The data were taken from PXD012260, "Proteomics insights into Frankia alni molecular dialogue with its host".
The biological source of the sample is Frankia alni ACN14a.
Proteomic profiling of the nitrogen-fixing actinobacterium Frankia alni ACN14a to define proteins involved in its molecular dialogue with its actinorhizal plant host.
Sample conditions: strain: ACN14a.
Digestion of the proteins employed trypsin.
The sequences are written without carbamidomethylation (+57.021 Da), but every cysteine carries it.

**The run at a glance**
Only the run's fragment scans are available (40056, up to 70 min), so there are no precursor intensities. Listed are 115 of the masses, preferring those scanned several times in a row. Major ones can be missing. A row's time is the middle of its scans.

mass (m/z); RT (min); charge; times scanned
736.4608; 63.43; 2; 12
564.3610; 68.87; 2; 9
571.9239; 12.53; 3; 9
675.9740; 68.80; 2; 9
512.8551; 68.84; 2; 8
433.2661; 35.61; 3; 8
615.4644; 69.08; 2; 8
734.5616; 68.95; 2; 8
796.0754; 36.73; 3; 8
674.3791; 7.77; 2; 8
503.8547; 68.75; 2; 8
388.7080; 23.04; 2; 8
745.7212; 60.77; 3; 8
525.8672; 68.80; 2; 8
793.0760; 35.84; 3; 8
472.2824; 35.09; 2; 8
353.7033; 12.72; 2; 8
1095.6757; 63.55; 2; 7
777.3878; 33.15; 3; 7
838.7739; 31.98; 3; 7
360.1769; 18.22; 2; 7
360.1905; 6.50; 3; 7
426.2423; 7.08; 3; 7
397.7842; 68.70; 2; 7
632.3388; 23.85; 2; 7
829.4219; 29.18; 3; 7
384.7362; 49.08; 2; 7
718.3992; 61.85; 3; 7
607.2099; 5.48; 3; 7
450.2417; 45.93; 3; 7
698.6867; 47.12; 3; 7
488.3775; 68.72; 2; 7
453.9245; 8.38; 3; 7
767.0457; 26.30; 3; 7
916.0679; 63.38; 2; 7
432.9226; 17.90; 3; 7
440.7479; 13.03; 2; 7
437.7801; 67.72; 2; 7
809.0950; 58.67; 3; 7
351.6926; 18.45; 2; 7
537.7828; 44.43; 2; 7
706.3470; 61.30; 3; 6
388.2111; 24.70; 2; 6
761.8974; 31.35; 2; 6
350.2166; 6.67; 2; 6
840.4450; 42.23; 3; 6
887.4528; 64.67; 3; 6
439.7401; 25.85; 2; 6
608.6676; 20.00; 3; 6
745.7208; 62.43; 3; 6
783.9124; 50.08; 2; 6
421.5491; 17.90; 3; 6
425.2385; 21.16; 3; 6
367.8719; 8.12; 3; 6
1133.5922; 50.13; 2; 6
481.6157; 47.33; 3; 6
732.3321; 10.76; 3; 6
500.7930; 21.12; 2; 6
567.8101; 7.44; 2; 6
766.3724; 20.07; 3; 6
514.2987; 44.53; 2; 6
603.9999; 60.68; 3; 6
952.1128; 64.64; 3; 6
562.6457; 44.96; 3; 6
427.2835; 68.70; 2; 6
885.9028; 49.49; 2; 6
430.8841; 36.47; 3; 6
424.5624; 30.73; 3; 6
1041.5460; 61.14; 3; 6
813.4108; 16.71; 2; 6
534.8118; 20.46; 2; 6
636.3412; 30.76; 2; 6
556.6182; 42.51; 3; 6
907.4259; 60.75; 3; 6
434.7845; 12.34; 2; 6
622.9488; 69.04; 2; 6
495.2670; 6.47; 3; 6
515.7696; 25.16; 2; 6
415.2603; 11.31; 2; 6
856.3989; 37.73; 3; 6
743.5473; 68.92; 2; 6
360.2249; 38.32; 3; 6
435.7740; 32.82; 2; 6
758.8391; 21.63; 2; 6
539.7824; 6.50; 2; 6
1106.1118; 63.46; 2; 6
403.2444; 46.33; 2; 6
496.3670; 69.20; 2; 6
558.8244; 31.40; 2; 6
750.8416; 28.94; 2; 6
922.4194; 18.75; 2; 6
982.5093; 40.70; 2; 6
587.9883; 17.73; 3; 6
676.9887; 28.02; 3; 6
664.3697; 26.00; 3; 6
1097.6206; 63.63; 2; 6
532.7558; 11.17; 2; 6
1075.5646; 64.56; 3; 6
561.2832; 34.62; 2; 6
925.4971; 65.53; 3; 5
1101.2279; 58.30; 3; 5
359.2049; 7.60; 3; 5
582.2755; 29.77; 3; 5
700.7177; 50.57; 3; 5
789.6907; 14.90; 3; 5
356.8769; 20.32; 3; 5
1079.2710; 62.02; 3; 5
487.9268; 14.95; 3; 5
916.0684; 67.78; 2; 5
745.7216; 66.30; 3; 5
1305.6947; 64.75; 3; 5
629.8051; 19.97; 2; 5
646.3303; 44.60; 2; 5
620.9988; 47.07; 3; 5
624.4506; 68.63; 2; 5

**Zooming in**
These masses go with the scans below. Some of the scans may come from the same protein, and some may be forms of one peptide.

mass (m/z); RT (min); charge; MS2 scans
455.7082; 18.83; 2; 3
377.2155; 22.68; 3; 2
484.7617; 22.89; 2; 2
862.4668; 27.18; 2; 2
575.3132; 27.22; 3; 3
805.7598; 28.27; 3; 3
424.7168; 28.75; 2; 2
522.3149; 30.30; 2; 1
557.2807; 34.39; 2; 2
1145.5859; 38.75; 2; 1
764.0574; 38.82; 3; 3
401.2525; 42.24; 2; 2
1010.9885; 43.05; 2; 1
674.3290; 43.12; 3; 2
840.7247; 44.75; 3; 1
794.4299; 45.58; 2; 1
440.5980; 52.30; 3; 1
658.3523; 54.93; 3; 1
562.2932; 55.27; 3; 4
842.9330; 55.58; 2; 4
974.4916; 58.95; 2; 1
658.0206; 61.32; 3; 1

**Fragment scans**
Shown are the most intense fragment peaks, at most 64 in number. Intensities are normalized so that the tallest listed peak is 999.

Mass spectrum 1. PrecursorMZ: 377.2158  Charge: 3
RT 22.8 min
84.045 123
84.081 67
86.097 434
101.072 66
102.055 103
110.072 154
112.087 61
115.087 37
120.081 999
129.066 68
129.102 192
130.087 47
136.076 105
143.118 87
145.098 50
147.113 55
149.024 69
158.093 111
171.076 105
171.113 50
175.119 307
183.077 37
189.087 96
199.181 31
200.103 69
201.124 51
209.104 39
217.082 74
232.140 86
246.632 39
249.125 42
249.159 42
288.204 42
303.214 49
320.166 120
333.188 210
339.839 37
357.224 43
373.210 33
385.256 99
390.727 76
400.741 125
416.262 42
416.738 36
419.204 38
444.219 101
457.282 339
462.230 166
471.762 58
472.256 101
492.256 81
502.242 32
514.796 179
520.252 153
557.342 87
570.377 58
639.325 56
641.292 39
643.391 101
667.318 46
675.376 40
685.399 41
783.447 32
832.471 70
Labelled peaks:
ion	m/z
imm. L/I	86.097
imm. R-NH3	112.087
y1-NH3	158.093
y1	175.119
a2	189.087
b2	217.082
y6++	357.224
y7++	400.741
y8++	457.282
y9++	514.796
y5	557.342
Likeliest peptide: TDLSRPLATR (very high, 99%)
Source protein: Helicase HerA central domain-containing protein (FRAAL2645, Q0RMG0)
Probably mixed in: FRDTFETGR [z=3] - y2 232.140, y3 333.188, b3 419.204, y4 462.230, b4 520.252, b5 667.318

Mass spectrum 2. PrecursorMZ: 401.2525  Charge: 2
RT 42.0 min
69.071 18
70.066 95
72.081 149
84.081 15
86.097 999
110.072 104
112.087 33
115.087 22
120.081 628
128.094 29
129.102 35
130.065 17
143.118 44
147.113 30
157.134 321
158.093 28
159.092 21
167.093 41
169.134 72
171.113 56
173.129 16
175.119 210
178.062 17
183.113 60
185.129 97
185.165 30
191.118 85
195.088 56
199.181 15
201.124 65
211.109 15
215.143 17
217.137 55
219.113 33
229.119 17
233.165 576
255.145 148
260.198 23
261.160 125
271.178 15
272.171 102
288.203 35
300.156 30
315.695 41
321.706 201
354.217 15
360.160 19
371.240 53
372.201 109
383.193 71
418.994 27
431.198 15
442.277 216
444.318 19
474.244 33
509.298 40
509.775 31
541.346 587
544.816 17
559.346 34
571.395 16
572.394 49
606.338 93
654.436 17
Labelled peaks:
ion	m/z
imm. P	70.066
imm. V	72.081
imm. L/I	86.097
imm. R-NH3	112.087
imm. F	120.081
int VA-CO	143.118
y1-NH3	158.093
int VA	171.113
y1	175.119
a2	233.165
y2-NH3	255.145
b2	261.160
y5++	271.178
y2	272.171
y3-NH3	354.217
y3	371.240
y4	442.277
y5	541.346
y6	654.436
Likeliest peptide: FIVAVPR (very high, 99%)
Source protein: Helicase HerA central domain-containing protein (FRAAL2645, Q0RMG0)

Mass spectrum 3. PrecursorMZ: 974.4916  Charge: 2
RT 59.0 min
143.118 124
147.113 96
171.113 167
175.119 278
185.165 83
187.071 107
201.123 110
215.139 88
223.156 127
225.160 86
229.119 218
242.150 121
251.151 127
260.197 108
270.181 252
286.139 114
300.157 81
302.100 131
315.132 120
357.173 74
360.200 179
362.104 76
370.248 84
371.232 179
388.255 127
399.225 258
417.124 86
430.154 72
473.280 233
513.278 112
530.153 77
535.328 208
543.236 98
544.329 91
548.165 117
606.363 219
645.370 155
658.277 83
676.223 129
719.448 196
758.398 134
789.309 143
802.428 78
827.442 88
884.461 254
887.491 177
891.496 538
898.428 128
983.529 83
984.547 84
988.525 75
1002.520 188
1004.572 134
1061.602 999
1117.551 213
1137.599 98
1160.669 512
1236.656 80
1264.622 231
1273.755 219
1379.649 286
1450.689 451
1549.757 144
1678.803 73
Labelled peaks:
ion	m/z
a2	143.118
b2	171.113
y1	175.119
b3	270.181
int VAD	286.139
int EVA	300.157
y3	360.200
a4	371.232
b4	399.225
y4	473.280
y5	544.329
y6	645.370
y8	887.491
y9	1002.520
y10	1117.551
y11	1264.622
y12	1379.649
y13	1450.689
y14	1549.757
y15	1678.803
Likeliest peptide: GLVEVADFDDELTALANR (high, 90%)
Source protein: Helicase HerA central domain-containing protein (FRAAL2645, Q0RMG0)

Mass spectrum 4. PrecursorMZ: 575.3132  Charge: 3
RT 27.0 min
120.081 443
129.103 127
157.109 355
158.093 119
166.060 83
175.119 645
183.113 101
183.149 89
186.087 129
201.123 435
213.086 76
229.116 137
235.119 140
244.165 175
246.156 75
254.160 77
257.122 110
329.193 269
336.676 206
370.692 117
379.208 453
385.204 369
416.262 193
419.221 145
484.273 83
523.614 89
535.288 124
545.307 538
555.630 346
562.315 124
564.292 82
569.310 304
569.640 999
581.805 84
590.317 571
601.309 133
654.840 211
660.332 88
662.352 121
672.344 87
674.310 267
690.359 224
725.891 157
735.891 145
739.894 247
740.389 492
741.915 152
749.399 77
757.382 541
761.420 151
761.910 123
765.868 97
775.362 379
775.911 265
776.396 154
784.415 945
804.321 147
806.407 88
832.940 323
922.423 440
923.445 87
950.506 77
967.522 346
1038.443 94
Labelled peaks:
ion	m/z
imm. F	120.081
y1-H2O	157.109
y1-NH3	158.093
y1	175.119
int PD	213.086
y2	246.156
b2	254.160
b6-NH3++	370.692
b6++	379.208
y4	416.262
b7-NH3++	419.221
b8++	484.273
y5	545.307
y10++	562.315
parent-H2O+++	569.310
parent-NH3+++	569.640
b10-NH3++	581.805
b10++	590.317
b5	601.309
b11++	654.840
y6	660.332
y12++	662.352
b12++	690.359
y13++	735.891
b13++	739.894
b6-NH3	740.389
y7	757.382
y14++	784.415
y9	967.522
Likeliest peptide: RPFAERPLPDEAVAR (very high, 99%)
Source protein: Nitroreductase domain-containing protein (FRAAL1586, Q0RQD4)

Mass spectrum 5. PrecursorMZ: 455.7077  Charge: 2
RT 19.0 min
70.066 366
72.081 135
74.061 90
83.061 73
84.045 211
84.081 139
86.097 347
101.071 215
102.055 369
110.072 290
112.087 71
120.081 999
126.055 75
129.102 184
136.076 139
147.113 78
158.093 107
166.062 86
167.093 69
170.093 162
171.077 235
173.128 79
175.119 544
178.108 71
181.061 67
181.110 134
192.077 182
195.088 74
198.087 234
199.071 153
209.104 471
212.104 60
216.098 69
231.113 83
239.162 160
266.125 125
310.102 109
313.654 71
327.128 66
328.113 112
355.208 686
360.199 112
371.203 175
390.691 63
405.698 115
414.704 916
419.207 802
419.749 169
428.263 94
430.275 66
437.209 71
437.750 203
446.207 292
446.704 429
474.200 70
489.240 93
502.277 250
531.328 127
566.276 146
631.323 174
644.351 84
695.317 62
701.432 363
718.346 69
Labelled peaks:
ion	m/z
imm. P	70.066
imm. E-H2O	84.045
a1	101.071
imm. E	102.055
imm. R-NH3	112.087
imm. F	120.081
y1-NH3	158.093
y1	175.119
b2-H2O	198.087
b2-NH3	199.071
b2	216.098
b3-H2O	327.128
b3-NH3	328.113
y3-CH4SO	355.208
y3	419.207
parent-H2O++	446.704
b4-H2O	474.200
y4-CH4SO	502.277
y4	566.276
y5-CH4SO	631.323
y5	695.317
Likeliest peptide: QSEFPM(ox)R (very high, 99%)
Source protein: Nitroreductase domain-containing protein (FRAAL1586, Q0RQD4)

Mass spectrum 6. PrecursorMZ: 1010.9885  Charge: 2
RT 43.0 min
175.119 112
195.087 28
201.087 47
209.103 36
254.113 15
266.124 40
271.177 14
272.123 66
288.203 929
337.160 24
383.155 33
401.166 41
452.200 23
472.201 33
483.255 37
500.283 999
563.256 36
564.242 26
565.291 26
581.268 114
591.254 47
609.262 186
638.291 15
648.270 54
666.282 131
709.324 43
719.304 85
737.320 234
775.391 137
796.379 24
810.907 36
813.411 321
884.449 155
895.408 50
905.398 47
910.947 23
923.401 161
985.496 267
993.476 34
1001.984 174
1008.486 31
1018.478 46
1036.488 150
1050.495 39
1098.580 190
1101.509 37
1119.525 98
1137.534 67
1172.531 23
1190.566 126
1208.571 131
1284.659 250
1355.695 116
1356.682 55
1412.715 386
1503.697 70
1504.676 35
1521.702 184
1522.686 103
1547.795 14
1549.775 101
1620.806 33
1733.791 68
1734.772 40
Labelled peaks:
ion	m/z
y1	175.119
int HG	195.087
b2	201.087
int AH	209.103
b3-H2O	254.113
int AHG	266.124
y2-NH3	271.177
b3	272.123
y2	288.203
int AHGA	337.160
b4-H2O	383.155
b4	401.166
int HGAW	452.200
b5	472.201
y4-NH3	483.255
y4	500.283
a6	581.268
b6-H2O	591.254
b6	609.262
a7	638.291
b7-H2O	648.270
b7	666.282
a8	709.324
b8-H2O	719.304
b8	737.320
y14++	775.391
y7-NH3	796.379
y15++	810.907
y7	813.411
y8	884.449
a9	895.408
b9-H2O	905.398
y17++	910.947
b9	923.401
y9	985.496
parent-H2O++	1001.984
a10	1008.486
b10-H2O	1018.478
b10	1036.488
y10	1098.580
b11-H2O	1119.525
b11	1137.534
b12-H2O	1190.566
b12	1208.571
y11	1284.659
y12	1355.695
y13	1412.715
b15-H2O	1503.697
b15	1521.702
y14	1549.775
y15	1620.806
b17	1733.791
Likeliest peptide: EAAEAHGAWLTAPTDPDLR (very high, 99%)
Source protein: Nitroreductase domain-containing protein (FRAAL1586, Q0RQD4)

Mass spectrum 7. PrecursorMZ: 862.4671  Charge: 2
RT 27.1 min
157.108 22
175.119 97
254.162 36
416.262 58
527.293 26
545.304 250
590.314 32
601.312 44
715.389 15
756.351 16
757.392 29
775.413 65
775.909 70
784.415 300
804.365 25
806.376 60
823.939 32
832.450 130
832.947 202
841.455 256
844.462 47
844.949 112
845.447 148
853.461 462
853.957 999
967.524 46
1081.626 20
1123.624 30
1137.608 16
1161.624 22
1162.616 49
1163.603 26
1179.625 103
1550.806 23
The same neutral mass as scan 4, in a different charge state and at about the same time. Shared peaks include that scan's b5, b10++, y1, y4, y5, y7, y9 and y14++.
Labelled peaks:
ion	m/z
y1-H2O	157.108
y1	175.119
b2	254.162
y4	416.262
y5-H2O	527.293
y5	545.304
b10++	590.314
b5	601.312
y7	757.392
b14++	775.413
y14-NH3++	775.909
y14++	784.415
parent-H2O++	853.461
parent-NH3++	853.957
y9	967.524
y10	1123.624
b10-H2O	1161.624
b10-NH3	1162.616
b10	1179.625
y14-NH3	1550.806
Likeliest peptide: RPFAERPLPDEAVAR (very high, 99%)
Source protein: Nitroreductase domain-containing protein (FRAAL1586, Q0RQD4)

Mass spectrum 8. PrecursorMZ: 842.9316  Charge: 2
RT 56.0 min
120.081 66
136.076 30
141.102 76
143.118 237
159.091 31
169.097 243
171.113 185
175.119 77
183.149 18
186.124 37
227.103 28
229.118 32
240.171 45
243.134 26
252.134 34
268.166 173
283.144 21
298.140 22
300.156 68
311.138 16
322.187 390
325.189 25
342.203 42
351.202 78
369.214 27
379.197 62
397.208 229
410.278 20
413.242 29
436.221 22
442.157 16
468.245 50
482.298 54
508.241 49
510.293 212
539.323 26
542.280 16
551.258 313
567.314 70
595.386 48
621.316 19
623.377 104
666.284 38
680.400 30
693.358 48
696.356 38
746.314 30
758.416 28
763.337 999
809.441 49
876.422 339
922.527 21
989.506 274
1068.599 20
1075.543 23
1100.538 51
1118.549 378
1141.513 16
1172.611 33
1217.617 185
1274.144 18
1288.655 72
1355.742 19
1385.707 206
Labelled peaks:
ion	m/z
imm. F	120.081
int PA-CO	141.102
a2	143.118
int PA	169.097
b2	171.113
y1	175.119
int EP	227.103
int VE	229.118
int LE	243.134
int PAV	268.166
int EPA	298.140
b3	300.156
y2	322.187
int VEL	342.203
a4	369.214
b4-H2O	379.197
b4	397.208
int AVEL	413.242
int PDGGD	442.157
b5	468.245
int PAVEL	510.293
a6	539.323
y5	551.258
b6	567.314
int PAVELL	623.377
y6	666.284
y13++	693.358
b7	696.356
y7-NH3	746.314
y7	763.337
b8	809.441
y8	876.422
b9	922.527
y9	989.506
y10-H2O	1100.538
y10	1118.549
y11	1217.617
y12	1288.655
y13	1385.707
Likeliest peptide: GLEPAVELLPDGGDFR (very high, 99%)
Source protein: Nitroreductase domain-containing protein (FRAAL1586, Q0RQD4)

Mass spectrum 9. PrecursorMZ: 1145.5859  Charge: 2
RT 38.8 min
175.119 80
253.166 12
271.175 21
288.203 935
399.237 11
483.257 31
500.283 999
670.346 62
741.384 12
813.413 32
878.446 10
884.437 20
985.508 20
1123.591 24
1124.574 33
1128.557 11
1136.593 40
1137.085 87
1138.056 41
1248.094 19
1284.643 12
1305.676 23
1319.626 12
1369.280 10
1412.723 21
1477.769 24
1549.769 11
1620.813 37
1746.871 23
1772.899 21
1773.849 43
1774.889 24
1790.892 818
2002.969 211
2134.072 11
Against scan 6, the neutral mass is about 269.19 Da heavier. Recurring here: that scan's y4, y7, y8, y9, y11, y13, y14 and y15. Shifted by that mass: that scan's b4 to 670.346 (b6 here), b5 to 741.384 (b7 here), b6 to 878.446 (b8 here), b10 to 1305.676 (b12 here), b12 to 1477.769 (b14 here).
Labelled peaks:
ion	m/z
y1	175.119
b2-NH3	253.166
y2-NH3	271.175
y2	288.203
b3	399.237
y4-NH3	483.257
y4	500.283
b6	670.346
b7	741.384
y7	813.413
b8	878.446
y8	884.437
y9	985.508
parent-H2O++	1136.593
parent-NH3++	1137.085
y11	1284.643
b12	1305.676
y13	1412.723
b14	1477.769
y14	1549.769
y15	1620.813
b17-H2O	1772.899
b17-NH3	1773.849
b17	1790.892
b19	2002.969
Likeliest peptide: LREAAEAHGAWLTAPTDPDLR (very high, 99%)
Source protein: Nitroreductase domain-containing protein (FRAAL1586, Q0RQD4)

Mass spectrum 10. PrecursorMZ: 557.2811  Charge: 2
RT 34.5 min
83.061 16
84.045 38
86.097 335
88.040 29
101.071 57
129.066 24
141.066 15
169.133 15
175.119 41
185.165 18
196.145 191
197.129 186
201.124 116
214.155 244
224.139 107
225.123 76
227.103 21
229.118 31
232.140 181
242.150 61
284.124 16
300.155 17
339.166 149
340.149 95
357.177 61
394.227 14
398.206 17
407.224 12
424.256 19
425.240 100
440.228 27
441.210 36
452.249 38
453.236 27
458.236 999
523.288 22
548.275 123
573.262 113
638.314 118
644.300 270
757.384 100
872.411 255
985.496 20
Labelled peaks:
ion	m/z
imm. E-H2O	84.045
imm. L/I	86.097
imm. D	88.040
a1	101.071
y1	175.119
int LD-CO	201.124
a2	214.155
b2-H2O	224.139
b2-NH3	225.123
int PE	227.103
int LD	229.118
y2	232.140
b2	242.150
int ADP	284.124
int DIA	300.155
b3-H2O	339.166
b3-NH3	340.149
b3	357.177
y4-H2O	440.228
y4-NH3	441.210
b4-H2O	452.249
b4-NH3	453.236
y4	458.236
b5-H2O	523.288
parent-H2O++	548.275
y5	573.262
b6-H2O	638.314
y6	644.300
y7	757.384
y8	872.411
y9	985.496
Likeliest peptide: QLDIADPEGR (very high, 99%)
Source protein: Nitroreductase domain-containing protein (FRAAL1586, Q0RQD4)

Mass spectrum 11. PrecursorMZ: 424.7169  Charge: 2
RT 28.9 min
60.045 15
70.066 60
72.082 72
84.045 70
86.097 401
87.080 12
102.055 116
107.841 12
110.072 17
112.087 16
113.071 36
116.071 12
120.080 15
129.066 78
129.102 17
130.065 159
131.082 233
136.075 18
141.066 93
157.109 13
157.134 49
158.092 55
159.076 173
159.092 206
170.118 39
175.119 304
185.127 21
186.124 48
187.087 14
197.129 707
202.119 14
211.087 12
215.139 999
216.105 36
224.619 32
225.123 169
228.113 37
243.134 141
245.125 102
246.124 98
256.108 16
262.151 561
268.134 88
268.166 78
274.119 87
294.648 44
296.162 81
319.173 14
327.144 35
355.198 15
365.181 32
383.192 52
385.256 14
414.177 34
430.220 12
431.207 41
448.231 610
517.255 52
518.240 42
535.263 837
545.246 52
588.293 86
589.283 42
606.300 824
Labelled peaks:
ion	m/z
imm. S	60.045
imm. E-H2O	84.045
imm. L/I	86.097
a1	102.055
imm. R-NH3	112.087
int AS-CO	131.082
int AS-H2O	141.066
y1-H2O	157.109
int LA-CO	157.134
y1-NH3	158.092
int AS	159.076
imm. W	159.092
y1	175.119
int LA	185.127
a2	215.139
b2-H2O	225.123
b2	243.134
y2-NH3	245.125
int SW-CO	246.124
int SW-H2O	256.108
y2	262.151
y4++	268.134
int SW	274.119
y5-H2O++	294.648
b3-H2O	296.162
b4-H2O	383.192
y3-H2O	430.220
y3-NH3	431.207
y3	448.231
y4-H2O	517.255
y4-NH3	518.240
y4	535.263
y5-H2O	588.293
y5	606.300
Likeliest peptide: ELASWSR (very high, 99%)
Source protein: Nitroreductase domain-containing protein (FRAAL1586, Q0RQD4)

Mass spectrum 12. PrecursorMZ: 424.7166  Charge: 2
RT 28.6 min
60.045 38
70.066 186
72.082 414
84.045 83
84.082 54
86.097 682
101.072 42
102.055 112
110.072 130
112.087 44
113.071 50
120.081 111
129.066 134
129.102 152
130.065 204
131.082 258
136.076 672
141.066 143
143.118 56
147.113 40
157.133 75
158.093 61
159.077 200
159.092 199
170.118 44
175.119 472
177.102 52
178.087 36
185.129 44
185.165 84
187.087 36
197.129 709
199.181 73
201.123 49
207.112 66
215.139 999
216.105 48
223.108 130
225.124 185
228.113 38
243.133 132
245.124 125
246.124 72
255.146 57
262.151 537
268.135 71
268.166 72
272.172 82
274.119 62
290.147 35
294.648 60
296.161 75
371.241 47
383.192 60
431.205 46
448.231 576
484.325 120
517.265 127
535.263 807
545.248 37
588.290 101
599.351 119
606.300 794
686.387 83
Same precursor as scan 11 and at about the same time. Shared peaks include scan 11's b2, y1, y2, y3, y4, y4++ and y5.
Labelled peaks:
ion	m/z
imm. S	60.045
imm. E-H2O	84.045
imm. L/I	86.097
a1	102.055
imm. R-NH3	112.087
int AS-CO	131.082
int AS-H2O	141.066
int LA-CO	157.133
y1-NH3	158.093
int AS	159.077
imm. W	159.092
y1	175.119
int LA	185.129
a2	215.139
b2-H2O	225.124
b2	243.133
y2-NH3	245.124
int SW-CO	246.124
y2	262.151
y4++	268.135
int SW	274.119
y5-H2O++	294.648
b3-H2O	296.161
b4-H2O	383.192
y3-NH3	431.205
y3	448.231
y4	535.263
y5-H2O	588.290
y5	606.300
Likeliest peptide: ELASWSR (very high, 99%)
Source protein: Nitroreductase domain-containing protein (FRAAL1586, Q0RQD4)

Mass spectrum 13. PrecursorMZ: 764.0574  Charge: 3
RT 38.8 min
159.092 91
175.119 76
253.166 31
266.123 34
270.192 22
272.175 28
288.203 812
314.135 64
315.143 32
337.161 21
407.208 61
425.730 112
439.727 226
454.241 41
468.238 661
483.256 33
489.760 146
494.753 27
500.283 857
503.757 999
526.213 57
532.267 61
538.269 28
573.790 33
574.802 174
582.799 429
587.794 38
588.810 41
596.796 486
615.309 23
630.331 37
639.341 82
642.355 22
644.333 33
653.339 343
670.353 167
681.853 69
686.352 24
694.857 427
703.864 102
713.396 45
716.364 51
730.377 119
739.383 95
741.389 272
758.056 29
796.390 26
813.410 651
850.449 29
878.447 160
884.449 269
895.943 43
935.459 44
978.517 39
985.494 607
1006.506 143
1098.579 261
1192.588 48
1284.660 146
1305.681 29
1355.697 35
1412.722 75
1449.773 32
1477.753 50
The same neutral mass as scan 9, at another charge and at about the same time. Shared peaks include that scan's y1, y2, y4, y7, y8, y9, y11 and y13.
Labelled peaks:
ion	m/z
imm. W	159.092
y1	175.119
b2-NH3	253.166
int AHG	266.123
b2	270.192
y2	288.203
int PTD	314.135
int GAW	315.143
int AHGA	337.161
y7++	407.208
b8++	439.727
b9++	468.238
y4-NH3	483.256
b10-H2O++	494.753
y4	500.283
b10++	503.757
int PTDPD	526.213
b11-H2O++	587.794
b11++	596.796
y5	615.309
a6	642.355
b12-H2O++	644.333
b12++	653.339
b6	670.353
b13-H2O++	694.857
b13++	703.864
a7	713.396
y6	716.364
b14-H2O++	730.377
b14++	739.383
b7	741.389
parent-H2O+++	758.056
y7-NH3	796.390
y7	813.410
a8	850.449
b8	878.447
y8	884.449
b17++	895.943
a10	978.517
y9	985.494
b10	1006.506
y10	1098.579
b11	1192.588
y11	1284.660
b12	1305.681
y12	1355.697
y13	1412.722
b14	1477.753
Likeliest peptide: LREAAEAHGAWLTAPTDPDLR (very high, 99%)
Source protein: Nitroreductase domain-containing protein (FRAAL1586, Q0RQD4)

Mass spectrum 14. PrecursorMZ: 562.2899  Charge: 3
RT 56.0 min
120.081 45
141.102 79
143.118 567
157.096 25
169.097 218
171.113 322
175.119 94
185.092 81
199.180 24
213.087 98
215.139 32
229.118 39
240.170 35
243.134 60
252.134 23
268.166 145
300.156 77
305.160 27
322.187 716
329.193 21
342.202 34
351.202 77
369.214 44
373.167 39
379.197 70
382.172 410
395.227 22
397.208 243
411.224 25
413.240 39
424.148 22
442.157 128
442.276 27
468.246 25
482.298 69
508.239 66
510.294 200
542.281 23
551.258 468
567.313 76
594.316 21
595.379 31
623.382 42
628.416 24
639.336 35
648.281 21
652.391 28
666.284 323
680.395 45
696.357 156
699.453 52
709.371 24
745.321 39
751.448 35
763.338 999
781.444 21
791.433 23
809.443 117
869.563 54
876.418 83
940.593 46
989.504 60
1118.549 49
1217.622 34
Same neutral mass as scan 8, at another charge and at about the same time. Shared peaks include scan 8's y2, y5, y6, y7, y8, y9, y10 and y11.
Labelled peaks:
ion	m/z
imm. F	120.081
int PA-CO	141.102
a2	143.118
int PA	169.097
b2	171.113
y1	175.119
int PD-CO	185.092
int PD	213.087
int LE-CO	215.139
int VE	229.118
int LE	243.134
int PAV	268.166
b3	300.156
y2-NH3	305.160
y2	322.187
int VEL	342.202
a4	369.214
y7-H2O++	373.167
b4-H2O	379.197
y7++	382.172
b4	397.208
int LEPA	411.224
int AVEL	413.240
int PDGGD	442.157
b5	468.246
int PAVEL	510.294
y5	551.258
b6	567.313
y6	666.284
b7	696.357
y7-H2O	745.321
y7	763.338
a8	781.444
b8-H2O	791.433
b8	809.443
y8	876.418
y9	989.504
y10	1118.549
y11	1217.622
Likeliest peptide: GLEPAVELLPDGGDFR (very high, 99%)
Source protein: Nitroreductase domain-containing protein (FRAAL1586, Q0RQD4)

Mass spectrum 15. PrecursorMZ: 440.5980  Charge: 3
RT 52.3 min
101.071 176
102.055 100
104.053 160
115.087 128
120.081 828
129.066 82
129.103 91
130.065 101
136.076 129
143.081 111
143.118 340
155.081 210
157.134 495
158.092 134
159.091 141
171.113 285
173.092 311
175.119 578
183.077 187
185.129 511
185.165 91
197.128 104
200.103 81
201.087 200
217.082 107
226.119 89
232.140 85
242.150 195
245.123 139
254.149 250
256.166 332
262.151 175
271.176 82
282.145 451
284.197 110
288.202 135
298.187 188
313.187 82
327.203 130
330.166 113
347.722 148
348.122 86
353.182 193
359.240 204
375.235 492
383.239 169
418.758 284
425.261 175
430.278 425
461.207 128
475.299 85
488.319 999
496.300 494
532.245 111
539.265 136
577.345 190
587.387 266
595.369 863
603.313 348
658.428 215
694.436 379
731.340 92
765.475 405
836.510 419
Labelled peaks:
ion	m/z
a1	102.055
y1-NH3	158.092
a2	173.092
y1	175.119
b2-H2O	183.077
b2	201.087
int AVA	242.150
int ALA	256.166
y2-NH3	271.176
b3-H2O	282.145
int VAL	284.197
y2	288.202
y5++	298.187
int ALAA	327.203
y6++	347.722
b4-H2O	353.182
y7++	383.239
y8++	418.758
y3	425.261
y9++	475.299
y4	496.300
y5	595.369
y6	694.436
y7	765.475
y8	836.510
Likeliest peptide: EAVALAAVVAHLR (very high, 99%)
Source protein: Helicase HerA central domain-containing protein (FRAAL2645, Q0RMG0)
Probably mixed in: MSELAQAVLLSR [z=3] - y2 262.151, b3 348.122, y3 375.235, b4 461.207, y4 488.319, b5 532.245, y5 587.387, y6 658.428, b7 731.340

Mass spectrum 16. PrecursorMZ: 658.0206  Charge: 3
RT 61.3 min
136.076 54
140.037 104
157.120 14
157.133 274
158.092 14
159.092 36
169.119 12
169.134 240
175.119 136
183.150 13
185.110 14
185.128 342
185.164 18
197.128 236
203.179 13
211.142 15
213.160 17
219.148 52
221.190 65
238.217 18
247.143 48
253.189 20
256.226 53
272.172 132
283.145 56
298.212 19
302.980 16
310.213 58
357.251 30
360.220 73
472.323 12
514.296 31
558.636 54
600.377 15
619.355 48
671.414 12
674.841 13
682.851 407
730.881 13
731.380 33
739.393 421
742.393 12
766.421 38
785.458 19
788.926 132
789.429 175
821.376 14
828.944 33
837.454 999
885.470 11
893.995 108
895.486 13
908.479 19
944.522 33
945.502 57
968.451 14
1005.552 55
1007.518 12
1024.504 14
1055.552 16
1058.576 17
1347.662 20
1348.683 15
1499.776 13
Labelled peaks:
ion	m/z
y1-NH3	158.092
y1	175.119
y4	472.323
y5	600.377
y6	671.414
y7	785.458
y8	945.502
y9	1058.576
Likeliest peptide: QLLLSCGAALCNAQLALR (high, 90%)
Source protein: Nitroreductase domain-containing protein (FRAAL1586, Q0RQD4)
Probably mixed in: ALLPVLPSREEFPYAIR [z=3] - b2 185.128, b3 298.212, y5 619.355, y6 766.421, y8 1024.504

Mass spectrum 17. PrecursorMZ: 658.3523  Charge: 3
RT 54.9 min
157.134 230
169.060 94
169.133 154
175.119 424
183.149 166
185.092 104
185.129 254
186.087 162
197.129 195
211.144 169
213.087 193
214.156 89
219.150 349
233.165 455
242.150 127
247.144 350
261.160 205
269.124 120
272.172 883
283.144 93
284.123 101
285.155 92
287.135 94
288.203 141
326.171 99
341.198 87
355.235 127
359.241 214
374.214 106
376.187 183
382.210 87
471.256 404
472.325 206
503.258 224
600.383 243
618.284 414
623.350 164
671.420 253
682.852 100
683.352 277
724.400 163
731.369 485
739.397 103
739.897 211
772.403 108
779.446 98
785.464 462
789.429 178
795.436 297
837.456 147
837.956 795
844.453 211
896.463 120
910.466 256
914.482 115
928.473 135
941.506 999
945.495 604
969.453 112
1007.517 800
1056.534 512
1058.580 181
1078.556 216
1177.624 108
Labelled peaks:
ion	m/z
y1	175.119
a2	214.156
b2	242.150
y2	288.203
b3	355.235
y3	359.241
y4	472.325
y5	600.383
y6	671.420
b7	772.403
y7	785.464
b9-H2O	896.463
b9	914.482
y8-NH3	928.473
y8	945.495
y9	1058.580
Likeliest peptide: QLLLSCGAALCNAQLALR picked at isotope +1 (very high, 99%)
Source protein: Nitroreductase domain-containing protein (FRAAL1586, Q0RQD4)

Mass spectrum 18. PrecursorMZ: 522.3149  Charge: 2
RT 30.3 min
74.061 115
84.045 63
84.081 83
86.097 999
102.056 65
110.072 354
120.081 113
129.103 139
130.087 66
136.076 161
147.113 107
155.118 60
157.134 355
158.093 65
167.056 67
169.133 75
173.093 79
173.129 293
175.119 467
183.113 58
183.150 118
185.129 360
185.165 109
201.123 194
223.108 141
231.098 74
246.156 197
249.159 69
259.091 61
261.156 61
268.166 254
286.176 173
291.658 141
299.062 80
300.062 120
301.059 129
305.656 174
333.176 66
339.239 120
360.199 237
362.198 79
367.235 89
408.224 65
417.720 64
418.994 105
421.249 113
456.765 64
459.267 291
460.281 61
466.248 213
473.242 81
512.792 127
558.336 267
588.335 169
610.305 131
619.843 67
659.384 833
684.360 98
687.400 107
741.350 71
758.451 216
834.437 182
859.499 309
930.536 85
Labelled peaks:
ion	m/z
imm. T	74.061
imm. Q-NH3	84.045
imm. L/I	86.097
a2	157.134
y1-NH3	158.093
int AT	173.093
int TV-CO	173.129
y1	175.119
int TV-H2O	183.113
b2	185.129
int TV	201.123
b3-H2O	268.166
b3	286.176
y3	360.199
b4-H2O	367.235
y8-H2O++	421.249
y9-H2O++	456.765
y4	459.267
y5	558.336
y6	659.384
y7	758.451
y8	859.499
y9	930.536
Likeliest peptide: LATVTVVGQR (very high, 99%)
Source protein: Nitroreductase domain-containing protein (FRAAL1586, Q0RQD4)

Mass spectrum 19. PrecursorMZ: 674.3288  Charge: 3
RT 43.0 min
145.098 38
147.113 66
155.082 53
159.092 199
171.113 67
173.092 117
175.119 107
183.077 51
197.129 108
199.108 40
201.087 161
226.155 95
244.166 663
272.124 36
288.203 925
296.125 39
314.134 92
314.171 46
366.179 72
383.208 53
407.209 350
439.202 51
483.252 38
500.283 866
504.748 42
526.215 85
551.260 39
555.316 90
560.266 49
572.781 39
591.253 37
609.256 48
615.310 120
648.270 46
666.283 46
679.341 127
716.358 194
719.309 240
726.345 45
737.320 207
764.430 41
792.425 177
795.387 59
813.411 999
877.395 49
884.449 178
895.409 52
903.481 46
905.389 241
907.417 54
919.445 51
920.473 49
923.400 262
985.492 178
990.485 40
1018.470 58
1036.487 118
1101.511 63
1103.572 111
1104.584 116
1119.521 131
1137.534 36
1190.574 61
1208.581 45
The same neutral mass as scan 6, in a different charge state and at about the same time. The peaks in common include that scan's b11, b12, y1, y2, y4, y7, y8 and y9.
Labelled peaks:
ion	m/z
imm. W	159.092
int PT-CO	171.113
a2	173.092
y1	175.119
b2-H2O	183.077
int PT	199.108
b2	201.087
b3	272.124
y2	288.203
int PTD-H2O	296.125
int PTD	314.134
y7++	407.209
y4-NH3	483.252
y4	500.283
int PTDPD	526.215
b11-H2O++	560.266
b6-H2O	591.253
b6	609.256
y5	615.310
b7-H2O	648.270
b7	666.283
y6	716.358
b8-H2O	719.309
b8	737.320
y7	813.411
y8	884.449
a9	895.409
b9-H2O	905.389
b9	923.400
y9	985.492
b10-H2O	1018.470
b10	1036.487
b11-H2O	1119.521
b11	1137.534
b12	1208.581
Likeliest peptide: EAAEAHGAWLTAPTDPDLR (very high, 99%)
Source protein: Nitroreductase domain-containing protein (FRAAL1586, Q0RQD4)

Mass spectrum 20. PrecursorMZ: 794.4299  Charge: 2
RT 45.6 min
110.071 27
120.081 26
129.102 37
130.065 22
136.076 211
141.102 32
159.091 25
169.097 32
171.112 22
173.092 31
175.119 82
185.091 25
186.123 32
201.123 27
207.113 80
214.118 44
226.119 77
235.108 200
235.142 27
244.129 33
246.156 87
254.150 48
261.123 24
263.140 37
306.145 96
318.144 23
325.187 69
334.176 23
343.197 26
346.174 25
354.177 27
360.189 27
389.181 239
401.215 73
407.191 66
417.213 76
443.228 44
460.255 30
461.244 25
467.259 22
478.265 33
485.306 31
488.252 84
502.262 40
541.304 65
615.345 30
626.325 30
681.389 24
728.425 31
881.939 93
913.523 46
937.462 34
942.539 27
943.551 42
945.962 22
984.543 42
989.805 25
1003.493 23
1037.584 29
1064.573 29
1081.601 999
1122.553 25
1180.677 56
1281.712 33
Labelled peaks:
ion	m/z
imm. Y	136.076
int PA-CO	141.102
int PA	169.097
int AT	173.092
y1	175.119
int TV	201.123
a2	207.113
int PAG	226.119
b2	235.108
int AAT	244.129
b3	306.145
int VPAG	325.187
int AATV	343.197
int PAGQ	354.177
b4-H2O	389.181
y3	401.215
b4	407.191
int PAGQL	467.259
b5-H2O	488.252
y4	502.262
y10++	541.304
y5	615.345
y6	728.425
y8	913.523
y9	984.543
y10-NH3	1064.573
y10	1081.601
y11	1180.677
y12	1281.712
Likeliest peptide: YAATVPAGQLLTPER picked at isotope +1 (very high, 99%)
Source protein: Helicase HerA central domain-containing protein (FRAAL2645, Q0RMG0)

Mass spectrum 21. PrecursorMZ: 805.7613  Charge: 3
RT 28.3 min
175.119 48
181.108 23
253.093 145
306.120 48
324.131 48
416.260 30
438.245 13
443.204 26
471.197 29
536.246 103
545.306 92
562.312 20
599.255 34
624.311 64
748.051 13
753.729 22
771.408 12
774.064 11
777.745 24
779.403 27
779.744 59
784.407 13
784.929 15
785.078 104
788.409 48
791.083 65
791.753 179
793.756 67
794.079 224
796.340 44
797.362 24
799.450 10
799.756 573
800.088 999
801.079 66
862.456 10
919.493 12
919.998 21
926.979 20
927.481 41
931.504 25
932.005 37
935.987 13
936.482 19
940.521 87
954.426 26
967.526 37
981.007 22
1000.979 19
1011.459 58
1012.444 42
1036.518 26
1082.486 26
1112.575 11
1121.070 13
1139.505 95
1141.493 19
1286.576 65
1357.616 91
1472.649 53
Compared with scan 7, the neutral mass is about 691.34 Da heavier. Recurring here: scan 7's y1, y4, y5, y9 and y14++. Moved by the same mass, divided by the ion's charge: scan 7's b10++ to 935.987 (b15++ here), b14++ to 1121.070 (b19++ here).
Labelled peaks:
ion	m/z
y1	175.119
y4	416.260
b4	536.246
y5	545.306
y10++	562.312
y19+++	753.729
y14++	784.407
parent-H2O+++	799.756
parent-NH3+++	800.088
y15++	862.456
b15-H2O++	926.979
b7-H2O	927.481
y16-H2O++	931.504
y16-NH3++	932.005
b15++	935.987
b15++ isotope	936.482
y16++	940.521
y9	967.526
b19-NH3++	1112.575
b19++	1121.070
Likeliest peptide: RYTDRRPFAERPLPDEAVAR (high, 90%)
Source protein: Nitroreductase domain-containing protein (FRAAL1586, Q0RQD4)
Probably mixed in: HDAFGAGGTGDTSGFGR [z=2] - b2 253.093, b3 324.131, b4 471.197, b6 599.255, y6 624.311, y10 954.426, y12 1082.486, y13 1139.505, y14 1286.576, y15 1357.616

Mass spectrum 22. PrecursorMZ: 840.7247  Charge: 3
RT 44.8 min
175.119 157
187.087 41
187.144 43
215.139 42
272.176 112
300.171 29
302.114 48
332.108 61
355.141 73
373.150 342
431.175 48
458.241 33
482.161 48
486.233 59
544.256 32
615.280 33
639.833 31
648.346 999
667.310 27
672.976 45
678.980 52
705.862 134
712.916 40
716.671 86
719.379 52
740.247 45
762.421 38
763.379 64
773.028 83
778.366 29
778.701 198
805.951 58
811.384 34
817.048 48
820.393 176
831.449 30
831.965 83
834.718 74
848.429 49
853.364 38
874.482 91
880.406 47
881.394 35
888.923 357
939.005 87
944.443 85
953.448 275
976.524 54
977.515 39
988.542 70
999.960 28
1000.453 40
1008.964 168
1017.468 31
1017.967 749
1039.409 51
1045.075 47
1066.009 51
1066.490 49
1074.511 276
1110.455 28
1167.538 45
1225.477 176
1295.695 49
Labelled peaks:
ion	m/z
y1	175.119
int WI-CO	272.176
int WI	300.171
int DW	302.114
b3-H2O	355.141
b3	373.150
a4	458.241
int HNDD	482.161
b4	486.233
b5	615.280
y10-NH3++	639.833
y10++	648.346
y11++	705.862
y17+++	716.671
y6	719.379
y12++	763.379
y18+++	778.701
y13-H2O++	811.384
y19+++	817.048
y13++	820.393
parent-H2O+++	834.718
y7	848.429
y14-NH3++	880.406
b7	881.394
y14++	888.923
y15-H2O++	944.443
y15++	953.448
y8	976.524
y16-H2O++	1008.964
y16++	1017.967
y17-NH3++	1066.009
y17++	1074.511
b9	1110.455
y18++	1167.538
b10	1225.477
y10	1295.695
Likeliest peptide: ADWIEEHNDDYRKELASWSR (very high, 99%)
Source protein: Nitroreductase domain-containing protein (FRAAL1586, Q0RQD4)

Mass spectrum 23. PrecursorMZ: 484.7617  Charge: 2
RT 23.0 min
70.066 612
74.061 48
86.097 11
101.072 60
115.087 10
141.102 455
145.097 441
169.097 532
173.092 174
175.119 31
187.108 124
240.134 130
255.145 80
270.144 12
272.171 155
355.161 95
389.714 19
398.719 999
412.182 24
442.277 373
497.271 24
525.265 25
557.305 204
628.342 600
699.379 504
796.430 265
Labelled peaks:
ion	m/z
imm. P	70.066
a1	74.061
imm. L/I	86.097
int AP-CO	141.102
a2	145.097
int AP	169.097
b2	173.092
y1	175.119
int APA	240.134
y2-NH3	255.145
b3	270.144
y2	272.171
int PAAD	355.161
y8-H2O++	389.714
y8++	398.719
int PAADG	412.182
y4	442.277
int PAADGI	525.265
y5	557.305
y6	628.342
y7	699.379
y8	796.430
Likeliest peptide: TAPAADGIPR (very high, 99%)
Source protein: Nitroreductase domain-containing protein (FRAAL1586, Q0RQD4)

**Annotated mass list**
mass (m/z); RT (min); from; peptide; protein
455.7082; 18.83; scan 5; QSEFPM(ox)R; Nitroreductase domain-containing protein (Q0RQD4)
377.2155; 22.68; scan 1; TDLSRPLATR; Helicase HerA central domain-containing protein (Q0RMG0)
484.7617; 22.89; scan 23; TAPAADGIPR; Nitroreductase domain-containing protein (Q0RQD4)
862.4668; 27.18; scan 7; RPFAERPLPDEAVAR; Nitroreductase domain-containing protein (Q0RQD4)
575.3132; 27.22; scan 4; RPFAERPLPDEAVAR; Nitroreductase domain-containing protein (Q0RQD4)
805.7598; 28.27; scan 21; RYTDRRPFAERPLPDEAVAR; Nitroreductase domain-containing protein (Q0RQD4)
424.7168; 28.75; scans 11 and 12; ELASWSR; Nitroreductase domain-containing protein (Q0RQD4)
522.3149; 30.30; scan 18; LATVTVVGQR; Nitroreductase domain-containing protein (Q0RQD4)
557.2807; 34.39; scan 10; QLDIADPEGR; Nitroreductase domain-containing protein (Q0RQD4)
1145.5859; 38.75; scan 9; LREAAEAHGAWLTAPTDPDLR; Nitroreductase domain-containing protein (Q0RQD4)
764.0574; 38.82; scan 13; LREAAEAHGAWLTAPTDPDLR; Nitroreductase domain-containing protein (Q0RQD4)
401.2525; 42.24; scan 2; FIVAVPR; Helicase HerA central domain-containing protein (Q0RMG0)
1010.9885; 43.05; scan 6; EAAEAHGAWLTAPTDPDLR; Nitroreductase domain-containing protein (Q0RQD4)
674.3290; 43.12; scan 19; EAAEAHGAWLTAPTDPDLR; Nitroreductase domain-containing protein (Q0RQD4)
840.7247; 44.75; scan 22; ADWIEEHNDDYRKELASWSR; Nitroreductase domain-containing protein (Q0RQD4)
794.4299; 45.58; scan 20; YAATVPAGQLLTPER picked at isotope +1; Helicase HerA central domain-containing protein (Q0RMG0)
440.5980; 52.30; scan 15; EAVALAAVVAHLR; Helicase HerA central domain-containing protein (Q0RMG0)
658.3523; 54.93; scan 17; QLLLSCGAALCNAQLALR picked at isotope +1; Nitroreductase domain-containing protein (Q0RQD4)
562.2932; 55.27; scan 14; GLEPAVELLPDGGDFR; Nitroreductase domain-containing protein (Q0RQD4)
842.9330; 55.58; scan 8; GLEPAVELLPDGGDFR; Nitroreductase domain-containing protein (Q0RQD4)
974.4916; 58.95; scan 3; GLVEVADFDDELTALANR; Helicase HerA central domain-containing protein (Q0RMG0)
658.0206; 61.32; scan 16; QLLLSCGAALCNAQLALR; Nitroreductase domain-containing protein (Q0RQD4)

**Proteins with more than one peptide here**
- Scans 1, 2, 3, 15 and 20: 5 peptides of Helicase HerA central domain-containing protein (FRAAL2645, Q0RMG0). These scans cover residues 2-11, 256-262, 516-530, 564-581 and 1116-1128 of its 1752 residues.
- Scans 4, 5, 6, 7, 8, 9, 10, 11, 12, 13, 14, 16, 17, 18, 19, 21, 22 and 23: 12 peptides of Nitroreductase domain-containing protein (FRAAL1586, Q0RQD4). These scans cover residues 35-62, 65-80, 84-93, 109-149, 159-188 and 199-205 of its 324 residues.